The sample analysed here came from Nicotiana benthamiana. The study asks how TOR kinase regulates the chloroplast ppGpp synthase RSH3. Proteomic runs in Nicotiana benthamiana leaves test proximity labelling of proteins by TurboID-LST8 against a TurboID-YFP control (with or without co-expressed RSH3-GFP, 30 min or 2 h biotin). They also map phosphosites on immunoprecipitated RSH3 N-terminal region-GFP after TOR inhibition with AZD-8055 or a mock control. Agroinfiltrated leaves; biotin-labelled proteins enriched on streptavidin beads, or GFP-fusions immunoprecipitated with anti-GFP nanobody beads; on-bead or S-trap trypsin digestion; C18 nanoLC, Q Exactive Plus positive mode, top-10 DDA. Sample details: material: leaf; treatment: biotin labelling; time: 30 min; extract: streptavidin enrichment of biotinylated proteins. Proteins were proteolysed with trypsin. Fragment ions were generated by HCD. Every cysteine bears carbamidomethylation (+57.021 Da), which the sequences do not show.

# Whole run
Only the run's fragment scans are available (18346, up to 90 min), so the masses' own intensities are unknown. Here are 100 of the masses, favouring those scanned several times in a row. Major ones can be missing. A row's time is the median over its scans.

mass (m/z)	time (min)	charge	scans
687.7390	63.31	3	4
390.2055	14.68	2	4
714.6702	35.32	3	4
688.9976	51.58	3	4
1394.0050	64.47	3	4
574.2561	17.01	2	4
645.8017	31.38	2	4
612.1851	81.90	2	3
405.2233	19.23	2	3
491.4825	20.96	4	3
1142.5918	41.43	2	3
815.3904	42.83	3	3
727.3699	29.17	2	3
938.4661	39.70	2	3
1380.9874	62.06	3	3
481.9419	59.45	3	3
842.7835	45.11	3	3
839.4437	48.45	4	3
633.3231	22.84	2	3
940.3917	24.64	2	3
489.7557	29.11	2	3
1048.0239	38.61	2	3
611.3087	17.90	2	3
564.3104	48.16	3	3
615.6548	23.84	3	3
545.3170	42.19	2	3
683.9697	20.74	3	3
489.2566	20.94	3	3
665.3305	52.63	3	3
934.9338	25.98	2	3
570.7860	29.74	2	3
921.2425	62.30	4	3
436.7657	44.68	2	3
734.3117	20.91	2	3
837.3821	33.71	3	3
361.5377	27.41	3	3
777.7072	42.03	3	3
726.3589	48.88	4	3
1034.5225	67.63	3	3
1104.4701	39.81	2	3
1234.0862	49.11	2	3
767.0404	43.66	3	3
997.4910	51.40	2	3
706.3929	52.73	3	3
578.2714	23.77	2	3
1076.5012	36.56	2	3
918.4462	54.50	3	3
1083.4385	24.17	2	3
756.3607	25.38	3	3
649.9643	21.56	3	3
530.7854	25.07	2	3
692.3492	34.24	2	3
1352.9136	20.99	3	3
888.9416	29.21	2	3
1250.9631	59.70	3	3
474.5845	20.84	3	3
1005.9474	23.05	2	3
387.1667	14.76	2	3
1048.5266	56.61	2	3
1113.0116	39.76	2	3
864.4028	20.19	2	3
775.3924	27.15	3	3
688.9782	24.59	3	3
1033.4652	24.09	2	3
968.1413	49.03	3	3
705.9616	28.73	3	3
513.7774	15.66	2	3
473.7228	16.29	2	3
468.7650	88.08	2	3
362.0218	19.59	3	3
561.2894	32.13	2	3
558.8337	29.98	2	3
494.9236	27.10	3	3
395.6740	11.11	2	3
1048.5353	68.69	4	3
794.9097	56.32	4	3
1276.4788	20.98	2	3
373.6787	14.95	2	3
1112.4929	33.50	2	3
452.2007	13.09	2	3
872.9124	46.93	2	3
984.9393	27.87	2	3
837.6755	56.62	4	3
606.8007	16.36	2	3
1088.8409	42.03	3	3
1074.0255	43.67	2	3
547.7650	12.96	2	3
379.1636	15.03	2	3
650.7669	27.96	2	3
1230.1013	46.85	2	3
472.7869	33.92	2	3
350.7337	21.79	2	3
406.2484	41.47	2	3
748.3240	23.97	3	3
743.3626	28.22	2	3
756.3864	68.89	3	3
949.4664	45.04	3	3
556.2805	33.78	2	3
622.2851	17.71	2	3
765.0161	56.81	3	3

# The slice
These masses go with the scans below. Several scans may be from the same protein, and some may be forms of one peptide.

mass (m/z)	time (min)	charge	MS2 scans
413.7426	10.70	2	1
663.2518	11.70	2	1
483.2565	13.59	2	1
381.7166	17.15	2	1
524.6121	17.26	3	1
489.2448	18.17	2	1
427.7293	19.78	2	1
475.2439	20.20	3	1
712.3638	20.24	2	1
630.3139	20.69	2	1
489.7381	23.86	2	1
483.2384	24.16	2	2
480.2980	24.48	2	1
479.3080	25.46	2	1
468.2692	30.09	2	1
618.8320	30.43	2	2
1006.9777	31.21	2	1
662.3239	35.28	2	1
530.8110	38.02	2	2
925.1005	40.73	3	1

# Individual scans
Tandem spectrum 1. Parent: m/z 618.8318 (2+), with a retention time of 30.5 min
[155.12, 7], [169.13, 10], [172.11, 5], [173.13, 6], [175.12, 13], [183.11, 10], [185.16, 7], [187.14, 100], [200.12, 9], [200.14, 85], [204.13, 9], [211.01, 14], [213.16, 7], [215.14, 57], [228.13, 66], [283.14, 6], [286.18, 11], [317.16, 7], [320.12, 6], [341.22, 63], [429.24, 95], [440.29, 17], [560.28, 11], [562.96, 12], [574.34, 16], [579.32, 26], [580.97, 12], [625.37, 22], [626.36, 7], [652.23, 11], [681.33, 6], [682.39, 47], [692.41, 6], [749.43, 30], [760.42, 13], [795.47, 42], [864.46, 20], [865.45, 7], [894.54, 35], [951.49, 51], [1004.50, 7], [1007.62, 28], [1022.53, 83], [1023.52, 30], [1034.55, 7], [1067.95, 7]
Match: TLASDGIAGLYR
ID confidence: 0.99
Not ruled out: none
Protein: ADP/ATP translocase (LOC104213124, A0A1U7VG88, Nicotiana sylvestris)
Peak annotations: 175.12 y1 | 579.32 y5 | 692.41 y6 | 749.43 y7 | 864.46 y8 | 951.49 y9 | 1022.53 y10 | 215.14 b2 | 286.18 b3 | 187.14 a2
Further peaks fit a co-eluting peptide: NILVIGPVPGQK [z=2] - 228.13 b2 | 341.22 b3 | 429.24 y4 | 440.29 b4 | 625.37 y6 | 682.39 y7 | 795.47 y8 | 894.54 y9 | 1007.62 y10

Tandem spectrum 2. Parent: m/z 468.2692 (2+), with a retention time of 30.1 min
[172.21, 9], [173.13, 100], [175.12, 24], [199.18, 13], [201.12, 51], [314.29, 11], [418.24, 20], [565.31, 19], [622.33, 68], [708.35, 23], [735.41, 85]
Match: SILGFGVSR
ID confidence: 0.99
Not ruled out: none
Protein: Probable cyclic nucleotide-gated ion channel 5 (LOC104235224, A0A1U7XJW8, Nicotiana sylvestris)
Peak annotations: 175.12 y1 | 418.24 y4 | 565.31 y5 | 622.33 y6 | 735.41 y7 | 201.12 b2 | 173.13 a2

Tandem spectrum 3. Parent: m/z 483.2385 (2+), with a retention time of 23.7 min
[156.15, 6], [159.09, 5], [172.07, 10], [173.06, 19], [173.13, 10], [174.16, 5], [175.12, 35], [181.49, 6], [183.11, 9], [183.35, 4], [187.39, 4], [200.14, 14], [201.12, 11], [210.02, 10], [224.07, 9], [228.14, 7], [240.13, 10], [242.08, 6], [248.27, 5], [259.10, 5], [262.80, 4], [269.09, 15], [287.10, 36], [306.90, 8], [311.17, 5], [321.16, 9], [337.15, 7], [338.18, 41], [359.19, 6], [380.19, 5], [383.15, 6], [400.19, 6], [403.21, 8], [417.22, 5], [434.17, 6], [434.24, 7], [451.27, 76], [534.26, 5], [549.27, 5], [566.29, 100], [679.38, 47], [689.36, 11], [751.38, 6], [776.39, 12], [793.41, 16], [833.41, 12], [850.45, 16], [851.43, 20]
Match: N(+0.98)GNLDLYR
ID confidence: 0.98
Not ruled out: none
Protein: Protein YIP (LOC104238486, A0A1U7XGE6, Nicotiana sylvestris)
Peak annotations: 175.12 y1 | 338.18 y2 | 451.27 y3 | 566.29 y4 | 679.38 y5 | 793.41 y6 | 173.06 b2 | 287.10 b3 | 400.19 b4 | 321.16 y2-17 | 434.24 y3-17 | 549.27 y4-17 | 776.39 y6-17 | 833.41 y7-17 | 269.09 b3-18 | 383.15 b4-17 | 259.10 a3 | 172.07 internal GN | 200.14 internal NL-28 | 228.14 internal NL

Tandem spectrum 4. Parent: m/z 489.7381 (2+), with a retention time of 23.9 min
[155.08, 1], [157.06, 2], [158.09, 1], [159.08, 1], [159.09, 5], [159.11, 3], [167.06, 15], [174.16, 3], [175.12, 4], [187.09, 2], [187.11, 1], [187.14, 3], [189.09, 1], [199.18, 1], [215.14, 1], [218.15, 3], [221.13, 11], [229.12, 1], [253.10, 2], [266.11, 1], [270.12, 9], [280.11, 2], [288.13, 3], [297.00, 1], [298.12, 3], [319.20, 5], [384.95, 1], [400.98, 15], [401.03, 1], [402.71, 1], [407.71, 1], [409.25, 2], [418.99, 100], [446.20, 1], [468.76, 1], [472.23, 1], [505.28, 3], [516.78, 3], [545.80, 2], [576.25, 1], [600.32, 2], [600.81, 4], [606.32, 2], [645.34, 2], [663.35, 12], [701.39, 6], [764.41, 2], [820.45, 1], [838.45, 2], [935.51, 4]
Match: EWGTWTAK
ID confidence: 0.90
Not ruled out: none
Protein: Mitochondrial import receptor subunit TOM7-1 (LOC104245090, A0A1U7Y4B5, Nicotiana sylvestris)
Peak annotations: 218.15 y2 | 319.20 y3 | 505.28 y4 | 606.32 y5 | 663.35 y6 | 645.34 y6-18 | 298.12 b2-18 | 288.13 a2 | 159.09 W immonium

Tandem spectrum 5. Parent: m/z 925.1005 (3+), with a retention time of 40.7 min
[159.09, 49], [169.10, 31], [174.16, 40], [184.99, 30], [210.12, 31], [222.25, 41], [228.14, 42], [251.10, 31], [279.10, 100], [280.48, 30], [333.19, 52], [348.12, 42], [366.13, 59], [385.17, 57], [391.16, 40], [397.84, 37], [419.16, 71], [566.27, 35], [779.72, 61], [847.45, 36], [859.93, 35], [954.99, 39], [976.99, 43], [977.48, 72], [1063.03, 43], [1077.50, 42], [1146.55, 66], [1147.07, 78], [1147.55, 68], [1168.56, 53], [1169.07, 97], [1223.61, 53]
Match: no peptide assigned

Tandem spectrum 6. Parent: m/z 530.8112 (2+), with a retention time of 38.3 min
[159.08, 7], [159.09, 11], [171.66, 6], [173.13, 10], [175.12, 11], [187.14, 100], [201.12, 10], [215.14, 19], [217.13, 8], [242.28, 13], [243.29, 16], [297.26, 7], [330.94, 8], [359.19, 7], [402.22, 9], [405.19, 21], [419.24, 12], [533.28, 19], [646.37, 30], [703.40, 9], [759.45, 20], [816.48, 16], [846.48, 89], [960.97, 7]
Match: TLSILNPFR
ID confidence: 0.99
Not ruled out: none
Protein: Protein YIP (LOC104238486, A0A1U7XGE6, Nicotiana sylvestris)
Peak annotations: 175.12 y1 | 419.24 y3 | 533.28 y4 | 646.37 y5 | 759.45 y6 | 846.48 y7 | 215.14 b2 | 402.22 y3-17 | 187.14 a2 | 173.13 internal LS-28 | 201.12 internal LS

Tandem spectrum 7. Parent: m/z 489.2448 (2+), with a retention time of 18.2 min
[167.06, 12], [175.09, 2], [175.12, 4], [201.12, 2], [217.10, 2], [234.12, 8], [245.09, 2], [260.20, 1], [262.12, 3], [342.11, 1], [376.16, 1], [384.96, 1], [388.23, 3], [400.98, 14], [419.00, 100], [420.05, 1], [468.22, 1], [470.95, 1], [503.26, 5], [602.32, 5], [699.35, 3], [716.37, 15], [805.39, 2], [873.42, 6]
Match: NFNVDNVR
ID confidence: 0.99
Not ruled out: none
Protein: CCT-theta (LOC104241930, A0A1U7XZX0, Nicotiana sylvestris)
Peak annotations: 175.12 y1 | 388.23 y3 | 503.26 y4 | 602.32 y5 | 716.37 y6 | 262.12 b2 | 376.16 b3 | 699.35 y6-17 | 245.09 b2-17 | 234.12 a2

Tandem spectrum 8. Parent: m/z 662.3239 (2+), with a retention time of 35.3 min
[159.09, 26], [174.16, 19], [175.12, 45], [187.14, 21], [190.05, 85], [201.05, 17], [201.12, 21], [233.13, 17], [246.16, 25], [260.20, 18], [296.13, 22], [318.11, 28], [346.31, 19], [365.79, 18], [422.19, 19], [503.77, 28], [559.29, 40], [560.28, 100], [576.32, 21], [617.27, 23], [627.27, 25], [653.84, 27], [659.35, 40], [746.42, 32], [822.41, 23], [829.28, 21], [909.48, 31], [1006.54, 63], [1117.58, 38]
Match: (+42.01)-M(+15.99)QPYGIQGMLK
ID confidence: 0.99
Not ruled out: none
Protein: CCT-theta (LOC104241930, A0A1U7XZX0, Nicotiana sylvestris)
Peak annotations: 260.20 y2 | 576.32 y5 | 746.42 y7 | 909.48 y8 | 1006.54 y9 | 503.77 y9^2+ | 190.05 b1 | 318.11 b2 | 559.29 y5-17 | 1117.58 y10-17

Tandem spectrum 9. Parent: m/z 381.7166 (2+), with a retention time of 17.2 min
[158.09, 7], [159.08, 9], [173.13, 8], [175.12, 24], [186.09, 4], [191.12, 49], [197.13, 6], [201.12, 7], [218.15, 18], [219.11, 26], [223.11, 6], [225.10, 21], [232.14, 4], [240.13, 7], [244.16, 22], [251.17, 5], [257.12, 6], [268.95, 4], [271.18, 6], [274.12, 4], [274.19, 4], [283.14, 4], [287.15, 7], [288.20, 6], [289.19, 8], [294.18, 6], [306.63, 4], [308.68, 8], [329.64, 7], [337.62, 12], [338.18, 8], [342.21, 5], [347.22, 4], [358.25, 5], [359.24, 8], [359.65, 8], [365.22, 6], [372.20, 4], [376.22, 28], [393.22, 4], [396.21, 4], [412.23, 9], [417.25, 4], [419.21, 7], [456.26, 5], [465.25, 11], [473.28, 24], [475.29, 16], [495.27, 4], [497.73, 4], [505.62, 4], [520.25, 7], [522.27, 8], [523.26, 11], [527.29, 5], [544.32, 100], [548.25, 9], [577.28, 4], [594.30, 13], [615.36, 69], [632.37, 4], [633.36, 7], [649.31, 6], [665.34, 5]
Match: FAANALR
ID confidence: 0.98
Not ruled out: none
Protein: Probable cyclic nucleotide-gated ion channel 5 (LOC104235224, A0A1U7XJW8, Nicotiana sylvestris)
Peak annotations: 175.12 y1 | 288.20 y2 | 359.24 y3 | 473.28 y4 | 544.32 y5 | 615.36 y6 | 219.11 b2 | 158.09 y1-17 | 271.18 y2-17 | 342.21 y3-17 | 456.26 y4-17 | 527.29 y5-17 | 191.12 a2 | 186.09 internal AN | 257.12 internal AAN
Further peaks fit a co-eluting peptide: SHLGQAAVSAAK [z=3] - 218.15 y2 | 225.10 b2 | 289.19 y3 | 338.18 b3 | 376.22 y4 | 475.29 y5 | 523.26 b5 | 594.30 b6 | 665.34 b7

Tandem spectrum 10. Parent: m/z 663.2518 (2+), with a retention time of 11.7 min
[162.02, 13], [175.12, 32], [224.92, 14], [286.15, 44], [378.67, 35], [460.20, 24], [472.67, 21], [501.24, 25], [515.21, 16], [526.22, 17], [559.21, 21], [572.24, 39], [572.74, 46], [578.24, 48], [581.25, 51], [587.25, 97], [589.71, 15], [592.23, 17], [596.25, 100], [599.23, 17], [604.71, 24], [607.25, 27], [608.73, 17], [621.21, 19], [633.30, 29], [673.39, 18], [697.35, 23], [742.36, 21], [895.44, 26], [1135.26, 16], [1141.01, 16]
Match: unidentified

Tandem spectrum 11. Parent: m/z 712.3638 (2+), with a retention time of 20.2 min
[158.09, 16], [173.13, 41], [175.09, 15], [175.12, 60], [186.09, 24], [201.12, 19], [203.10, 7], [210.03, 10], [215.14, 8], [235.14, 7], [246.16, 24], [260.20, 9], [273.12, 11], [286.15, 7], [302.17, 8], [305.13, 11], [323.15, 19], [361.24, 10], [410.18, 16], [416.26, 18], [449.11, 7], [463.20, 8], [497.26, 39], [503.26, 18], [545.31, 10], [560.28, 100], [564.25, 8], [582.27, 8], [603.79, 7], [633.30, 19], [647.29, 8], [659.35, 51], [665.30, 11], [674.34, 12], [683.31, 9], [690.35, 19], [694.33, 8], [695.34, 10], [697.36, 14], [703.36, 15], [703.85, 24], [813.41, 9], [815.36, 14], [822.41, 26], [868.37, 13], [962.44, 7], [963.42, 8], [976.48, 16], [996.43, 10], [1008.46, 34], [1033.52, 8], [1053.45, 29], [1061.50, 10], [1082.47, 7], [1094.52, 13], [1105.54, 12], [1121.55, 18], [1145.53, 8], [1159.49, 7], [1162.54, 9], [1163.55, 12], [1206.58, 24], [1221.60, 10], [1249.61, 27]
Match: SLTEYREEIQR
ID confidence: 0.99
Not ruled out: none
Protein: GTP diphosphokinase (LOC104242241, A0A1U7XXE4, Nicotiana sylvestris)
Peak annotations: 175.12 y1 | 416.26 y3 | 545.31 y4 | 674.34 y5 | 497.26 y7^2+ | 201.12 b2 | 302.17 b3 | 1008.46 b8 | 1121.55 b9 | 1249.61 b10 | 158.09 y1-17 | 286.15 y2-17 | 813.41 y6-17 | 976.48 y7-17 | 1105.54 y8-17 | 1206.58 y9-17 | 603.79 y9-17^2+ | 173.13 a2 | 1221.60 a10 | 703.36 precursor-18^2+ | 703.85 precursor-17^2+
Further peaks fit a co-eluting peptide: RTNAENEFVTIK [z=2] - 260.20 y2 | 361.24 y3 | 815.36 b7 | 962.44 b8 | 1061.50 b9

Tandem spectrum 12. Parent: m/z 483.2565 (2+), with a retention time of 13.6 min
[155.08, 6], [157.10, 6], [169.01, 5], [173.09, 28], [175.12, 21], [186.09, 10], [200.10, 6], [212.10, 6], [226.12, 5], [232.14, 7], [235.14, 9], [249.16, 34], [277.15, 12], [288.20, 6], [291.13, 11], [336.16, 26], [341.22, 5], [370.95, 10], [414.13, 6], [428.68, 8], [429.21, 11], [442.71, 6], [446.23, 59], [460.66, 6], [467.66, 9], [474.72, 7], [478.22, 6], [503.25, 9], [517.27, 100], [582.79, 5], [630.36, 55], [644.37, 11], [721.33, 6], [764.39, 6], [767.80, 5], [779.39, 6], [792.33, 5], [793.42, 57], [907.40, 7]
Match: TAYIAPSSR
ID confidence: 0.99
Not ruled out: none
Protein: Probable cyclic nucleotide-gated ion channel 5 (LOC104235224, A0A1U7XJW8, Nicotiana sylvestris)
Peak annotations: 175.12 y1 | 446.23 y4 | 517.27 y5 | 630.36 y6 | 793.42 y7 | 173.09 b2 | 336.16 b3 | 429.21 y4-17 | 155.08 b2-18 | 249.16 internal YI-28 | 277.15 internal YI

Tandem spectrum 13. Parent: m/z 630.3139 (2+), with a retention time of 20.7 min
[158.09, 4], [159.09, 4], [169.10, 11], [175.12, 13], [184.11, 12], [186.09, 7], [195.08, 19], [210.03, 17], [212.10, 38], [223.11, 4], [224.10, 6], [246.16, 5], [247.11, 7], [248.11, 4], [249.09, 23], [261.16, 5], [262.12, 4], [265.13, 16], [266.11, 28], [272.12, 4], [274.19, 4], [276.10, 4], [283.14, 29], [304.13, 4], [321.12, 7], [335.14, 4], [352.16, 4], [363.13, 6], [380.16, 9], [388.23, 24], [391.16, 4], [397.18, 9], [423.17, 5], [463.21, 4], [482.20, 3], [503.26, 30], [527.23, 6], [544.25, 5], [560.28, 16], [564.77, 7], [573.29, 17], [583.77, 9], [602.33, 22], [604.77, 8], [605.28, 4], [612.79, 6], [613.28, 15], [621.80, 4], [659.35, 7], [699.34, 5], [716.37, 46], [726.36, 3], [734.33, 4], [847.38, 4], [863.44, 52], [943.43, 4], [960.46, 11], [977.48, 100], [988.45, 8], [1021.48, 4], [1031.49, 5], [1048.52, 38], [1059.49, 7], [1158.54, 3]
Against scan 7, the neutral mass is about 282.14 Da heavier. Recurring here: that scan's y1, y3, y4, y5 and y6. Shifted by that mass: scan 7's b2 to 544.25 (b5 here).
Match: NPANFNVDNVR
ID confidence: 0.90
Not ruled out: none
Protein: CCT-theta (LOC104241930, A0A1U7XZX0, Nicotiana sylvestris)
Peak annotations: 175.12 y1 | 274.19 y2 | 388.23 y3 | 503.26 y4 | 602.33 y5 | 716.37 y6 | 863.44 y7 | 977.48 y8 | 1048.52 y9 | 573.29 y10^2+ | 212.10 b2 | 283.14 b3 | 397.18 b4 | 544.25 b5 | 158.09 y1-17 | 699.34 y6-17 | 960.46 y8-17 | 1031.49 y9-17 | 564.77 y10-17^2+ | 195.08 b2-17 | 265.13 b3-18 | 266.11 b3-17 | 380.16 b4-17 | 527.23 b5-17 | 184.11 a2 | 621.80 precursor-17^2+ | 169.10 internal PA | 186.09 internal AN | 262.12 internal NF

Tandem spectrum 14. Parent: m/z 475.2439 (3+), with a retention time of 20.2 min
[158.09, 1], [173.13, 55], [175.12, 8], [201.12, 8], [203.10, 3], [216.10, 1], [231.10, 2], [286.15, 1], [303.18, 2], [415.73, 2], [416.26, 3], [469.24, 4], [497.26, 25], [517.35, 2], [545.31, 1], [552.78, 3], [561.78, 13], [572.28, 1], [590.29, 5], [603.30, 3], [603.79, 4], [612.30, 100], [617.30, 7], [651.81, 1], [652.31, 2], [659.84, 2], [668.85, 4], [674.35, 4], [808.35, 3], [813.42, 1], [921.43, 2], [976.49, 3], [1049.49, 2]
The same neutral mass as scan 11, at another charge and at about the same time. The peaks in common include that scan's b2, y1, y3, y4, y5 and y7^2+.
Match: SLTEYREEIQR
ID confidence: 0.99
Not ruled out: none
Protein: GTP diphosphokinase (LOC104242241, A0A1U7XXE4, Nicotiana sylvestris)
Peak annotations: 175.12 y1 | 303.18 y2 | 416.26 y3 | 545.31 y4 | 674.35 y5 | 415.73 y6^2+ | 497.26 y7^2+ | 561.78 y8^2+ | 612.30 y9^2+ | 668.85 y10^2+ | 201.12 b2 | 158.09 y1-17 | 286.15 y2-17 | 813.42 y6-17 | 976.49 y7-17 | 552.78 y8-18^2+ | 603.30 y9-18^2+ | 603.79 y9-17^2+ | 659.84 y10-18^2+ | 173.13 a2 | 469.24 precursor-18^3+ | 203.10 internal TE-28 | 231.10 internal TE

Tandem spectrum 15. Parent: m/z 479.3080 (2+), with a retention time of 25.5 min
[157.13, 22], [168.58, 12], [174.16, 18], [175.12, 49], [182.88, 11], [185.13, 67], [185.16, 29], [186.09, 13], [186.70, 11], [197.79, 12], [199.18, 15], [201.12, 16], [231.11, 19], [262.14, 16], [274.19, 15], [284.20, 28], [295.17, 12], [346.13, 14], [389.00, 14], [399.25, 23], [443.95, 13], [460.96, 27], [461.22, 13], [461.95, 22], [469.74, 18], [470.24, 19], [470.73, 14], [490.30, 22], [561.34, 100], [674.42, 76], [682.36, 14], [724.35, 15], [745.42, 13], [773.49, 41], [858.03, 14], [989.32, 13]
Match: LAVIATTLR
ID confidence: 0.99
Not ruled out: none
Protein: Probable cyclic nucleotide-gated ion channel 5 (LOC104235224, A0A1U7XJW8, Nicotiana sylvestris)
Peak annotations: 175.12 y1 | 490.30 y4 | 561.34 y5 | 674.42 y6 | 773.49 y7 | 185.13 b2 | 284.20 b3 | 157.13 a2

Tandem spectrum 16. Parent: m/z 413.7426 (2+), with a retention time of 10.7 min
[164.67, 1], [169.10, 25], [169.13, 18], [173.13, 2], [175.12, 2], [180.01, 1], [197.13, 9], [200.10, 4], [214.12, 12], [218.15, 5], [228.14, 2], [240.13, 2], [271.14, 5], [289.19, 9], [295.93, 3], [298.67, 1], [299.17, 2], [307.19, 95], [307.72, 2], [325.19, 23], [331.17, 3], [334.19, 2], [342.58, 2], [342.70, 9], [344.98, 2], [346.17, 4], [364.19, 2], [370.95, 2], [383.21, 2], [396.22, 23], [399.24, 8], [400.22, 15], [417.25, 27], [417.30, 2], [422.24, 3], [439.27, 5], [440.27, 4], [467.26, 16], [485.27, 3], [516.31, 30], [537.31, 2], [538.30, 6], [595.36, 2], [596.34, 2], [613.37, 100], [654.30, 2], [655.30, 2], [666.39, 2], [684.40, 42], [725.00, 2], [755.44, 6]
Match: AAAPVQAAK
ID confidence: 0.99
Not ruled out: none
Protein: a variant or close relative of Phosphoribulokinase (LOC107761746, A0A1S3X711, Nicotiana tabacum)
Peak annotations: 218.15 y2 | 289.19 y3 | 417.25 y4 | 516.31 y5 | 613.37 y6 | 307.19 y6^2+ | 684.40 y7 | 342.70 y7^2+ | 755.44 y8 | 214.12 b3 | 538.30 b6 | 399.24 y4-18 | 400.22 y4-17 | 596.34 y6-17 | 298.67 y6-17^2+ | 334.19 y7-17^2+ | 169.10 internal AP | 169.13 internal PV-28 | 197.13 internal PV | 200.10 internal QA | 228.14 internal VQ | 240.13 internal AAP | 271.14 internal QAA | 299.17 internal VQA | 325.19 internal PVQ | 396.22 internal APVQ | 467.26 internal PVQAA

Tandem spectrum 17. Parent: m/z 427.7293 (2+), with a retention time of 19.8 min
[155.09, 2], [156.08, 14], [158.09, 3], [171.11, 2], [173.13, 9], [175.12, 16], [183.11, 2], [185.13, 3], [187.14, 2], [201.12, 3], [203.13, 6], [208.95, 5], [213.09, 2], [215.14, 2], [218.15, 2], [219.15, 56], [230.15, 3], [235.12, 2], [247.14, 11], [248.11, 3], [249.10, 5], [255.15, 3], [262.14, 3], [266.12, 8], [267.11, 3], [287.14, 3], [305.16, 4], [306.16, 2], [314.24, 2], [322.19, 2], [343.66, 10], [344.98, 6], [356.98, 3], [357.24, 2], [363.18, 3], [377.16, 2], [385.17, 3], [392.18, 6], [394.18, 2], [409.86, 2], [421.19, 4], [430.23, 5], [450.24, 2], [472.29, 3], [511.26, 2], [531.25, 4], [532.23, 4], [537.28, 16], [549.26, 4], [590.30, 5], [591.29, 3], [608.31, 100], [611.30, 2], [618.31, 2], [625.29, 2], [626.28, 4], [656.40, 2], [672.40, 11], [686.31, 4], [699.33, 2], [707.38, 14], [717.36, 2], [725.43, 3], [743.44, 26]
Match: FVASQFR
ID confidence: 0.99
Not ruled out: none
Protein: Probable cyclic nucleotide-gated ion channel 5 (LOC104235224, A0A1U7XJW8, Nicotiana sylvestris)
Peak annotations: 175.12 y1 | 322.19 y2 | 450.24 y3 | 537.28 y4 | 608.31 y5 | 707.38 y6 | 247.14 b2 | 158.09 y1-17 | 305.16 y2-17 | 590.30 y5-18 | 591.29 y5-17 | 219.15 a2 | 171.11 internal VA | 287.14 internal ASQ

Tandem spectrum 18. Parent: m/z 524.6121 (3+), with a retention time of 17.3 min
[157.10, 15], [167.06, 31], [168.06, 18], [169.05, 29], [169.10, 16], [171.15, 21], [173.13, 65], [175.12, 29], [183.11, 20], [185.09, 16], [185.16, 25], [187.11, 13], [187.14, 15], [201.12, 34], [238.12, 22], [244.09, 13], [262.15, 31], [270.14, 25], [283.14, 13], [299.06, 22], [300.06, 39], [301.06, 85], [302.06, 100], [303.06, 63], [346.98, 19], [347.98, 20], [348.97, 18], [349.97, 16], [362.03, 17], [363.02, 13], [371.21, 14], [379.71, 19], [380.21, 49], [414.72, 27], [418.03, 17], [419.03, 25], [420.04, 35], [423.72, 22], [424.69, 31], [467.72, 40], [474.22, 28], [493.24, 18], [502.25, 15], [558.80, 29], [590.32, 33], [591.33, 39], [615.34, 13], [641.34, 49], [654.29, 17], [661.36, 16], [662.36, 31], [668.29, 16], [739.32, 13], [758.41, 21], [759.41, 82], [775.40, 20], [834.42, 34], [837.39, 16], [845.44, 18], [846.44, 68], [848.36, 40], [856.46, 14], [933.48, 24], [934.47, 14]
Match: VDQIIM(+15.99)SKPAGGPSR
ID confidence: 0.90
Not ruled out: none
Protein: CCT-theta (LOC104241930, A0A1U7XZX0, Nicotiana sylvestris)
Peak annotations: 175.12 y1 | 262.15 y2 | 641.34 y7 | 856.46 y9 | 502.25 y10^2+ | 558.80 y11^2+ | 615.34 y12^2+ | 187.11 a2

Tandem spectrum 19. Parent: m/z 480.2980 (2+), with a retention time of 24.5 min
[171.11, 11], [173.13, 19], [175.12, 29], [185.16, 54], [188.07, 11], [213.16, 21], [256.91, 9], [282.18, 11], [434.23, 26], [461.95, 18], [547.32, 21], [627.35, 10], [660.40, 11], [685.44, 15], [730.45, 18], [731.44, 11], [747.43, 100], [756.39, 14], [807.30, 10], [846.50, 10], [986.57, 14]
Match: IVSLLGTTR
ID confidence: 0.99
Not ruled out: none
Protein: Methyltransferase (B2D077, Nicotiana benthamiana)
Peak annotations: 175.12 y1 | 434.23 y4 | 547.32 y5 | 660.40 y6 | 747.43 y7 | 846.50 y8 | 213.16 b2 | 282.18 b3-18 | 185.16 a2 | 171.11 internal LG

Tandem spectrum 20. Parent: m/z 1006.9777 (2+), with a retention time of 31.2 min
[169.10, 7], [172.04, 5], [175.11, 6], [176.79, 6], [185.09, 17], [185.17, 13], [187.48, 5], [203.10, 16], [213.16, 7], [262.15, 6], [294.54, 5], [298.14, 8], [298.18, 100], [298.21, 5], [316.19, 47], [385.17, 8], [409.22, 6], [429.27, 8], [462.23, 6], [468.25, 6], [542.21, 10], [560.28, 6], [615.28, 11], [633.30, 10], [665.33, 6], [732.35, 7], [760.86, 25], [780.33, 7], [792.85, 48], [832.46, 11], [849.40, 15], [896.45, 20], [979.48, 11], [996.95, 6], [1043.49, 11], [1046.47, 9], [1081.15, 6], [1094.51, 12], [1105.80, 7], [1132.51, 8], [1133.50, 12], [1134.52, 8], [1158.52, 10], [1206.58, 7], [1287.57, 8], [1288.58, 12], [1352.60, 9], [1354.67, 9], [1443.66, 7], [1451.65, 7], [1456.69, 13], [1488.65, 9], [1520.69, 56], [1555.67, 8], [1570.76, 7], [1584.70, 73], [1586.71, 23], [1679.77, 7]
Match: TTILPAEEDM(+15.99)PAIM(+15.99)SSFK
ID confidence: 0.40
Not ruled out: none
Protein: Glutamate--glyoxylate aminotransferase 2 (LOC104216677, A0A1U7VJI5, Nicotiana sylvestris), if the peptide is right
Peak annotations: 468.25 y4 | 615.28 y5 | 896.45 y8 | 1043.49 y9 | 1158.52 y10 | 1287.57 y11 | 1584.70 y14 | 792.85 y14^2+ | 849.40 y15^2+ | 203.10 b2 | 316.19 b3 | 429.27 b4 | 832.46 y8-64 | 1352.60 y12-64 | 1520.69 y14-64 | 760.86 y14-64^2+ | 1679.77 y15-18 | 185.09 b2-18 | 298.18 b3-18 | 175.11 a2 | 169.10 internal PA | 298.14 internal PAE | 542.21 internal PAEED | 1288.58 y11 13C

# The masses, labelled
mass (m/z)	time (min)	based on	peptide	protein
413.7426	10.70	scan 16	AAAPVQAAK	a variant or close relative of Phosphoribulokinase (A0A1S3X711)
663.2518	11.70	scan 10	unknown	-
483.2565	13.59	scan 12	TAYIAPSSR	Probable cyclic nucleotide-gated ion channel 5 (A0A1U7XJW8)
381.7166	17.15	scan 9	FAANALR	Probable cyclic nucleotide-gated ion channel 5 (A0A1U7XJW8)
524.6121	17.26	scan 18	VDQIIM(+15.99)SKPAGGPSR	CCT-theta (A0A1U7XZX0)
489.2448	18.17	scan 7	NFNVDNVR	CCT-theta (A0A1U7XZX0)
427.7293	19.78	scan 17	FVASQFR	Probable cyclic nucleotide-gated ion channel 5 (A0A1U7XJW8)
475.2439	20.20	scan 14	SLTEYREEIQR	GTP diphosphokinase (A0A1U7XXE4)
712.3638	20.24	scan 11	SLTEYREEIQR	GTP diphosphokinase (A0A1U7XXE4)
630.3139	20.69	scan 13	NPANFNVDNVR	CCT-theta (A0A1U7XZX0)
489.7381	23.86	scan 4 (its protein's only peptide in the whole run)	EWGTWTAK	Mitochondrial import receptor subunit TOM7-1 (A0A1U7Y4B5) (rests on one peptide)
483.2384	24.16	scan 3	N(+0.98)GNLDLYR	Protein YIP (A0A1U7XGE6)
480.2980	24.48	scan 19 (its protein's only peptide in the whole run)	IVSLLGTTR	Methyltransferase (B2D077) (rests on one peptide)
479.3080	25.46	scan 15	LAVIATTLR	Probable cyclic nucleotide-gated ion channel 5 (A0A1U7XJW8)
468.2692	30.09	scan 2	SILGFGVSR	Probable cyclic nucleotide-gated ion channel 5 (A0A1U7XJW8)
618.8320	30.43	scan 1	TLASDGIAGLYR	ADP/ATP translocase (A0A1U7VG88)
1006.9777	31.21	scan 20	TTILPAEEDM(+15.99)PAIM(+15.99)SSFK (only a guess)	Glutamate--glyoxylate aminotransferase 2 (A0A1U7VJI5), if the peptide is right
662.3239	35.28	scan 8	(+42.01)-M(+15.99)QPYGIQGMLK	CCT-theta (A0A1U7XZX0)
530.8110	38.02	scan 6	TLSILNPFR	Protein YIP (A0A1U7XGE6)
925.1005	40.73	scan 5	unknown	-

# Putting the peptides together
- Scans 2, 9, 12, 15 and 17: 5 peptides of Probable cyclic nucleotide-gated ion channel 5 (LOC104235224, A0A1U7XJW8, Nicotiana sylvestris). These scans cover residues 74-82, 144-152, 169-177, 615-621 and 696-702 of its 732 residues.
- Scans 3 and 6: 2 peptides of Protein YIP (LOC104238486, A0A1U7XGE6, Nicotiana sylvestris). These scans cover residues 94-102 and 160-167 of its 245 residues.
- Scans 7, 8, 13 and 18: 4 peptides of CCT-theta (LOC104241930, A0A1U7XZX0, Nicotiana sylvestris). These scans cover residues 1-11, 191-201 and 517-531 of its 541 residues.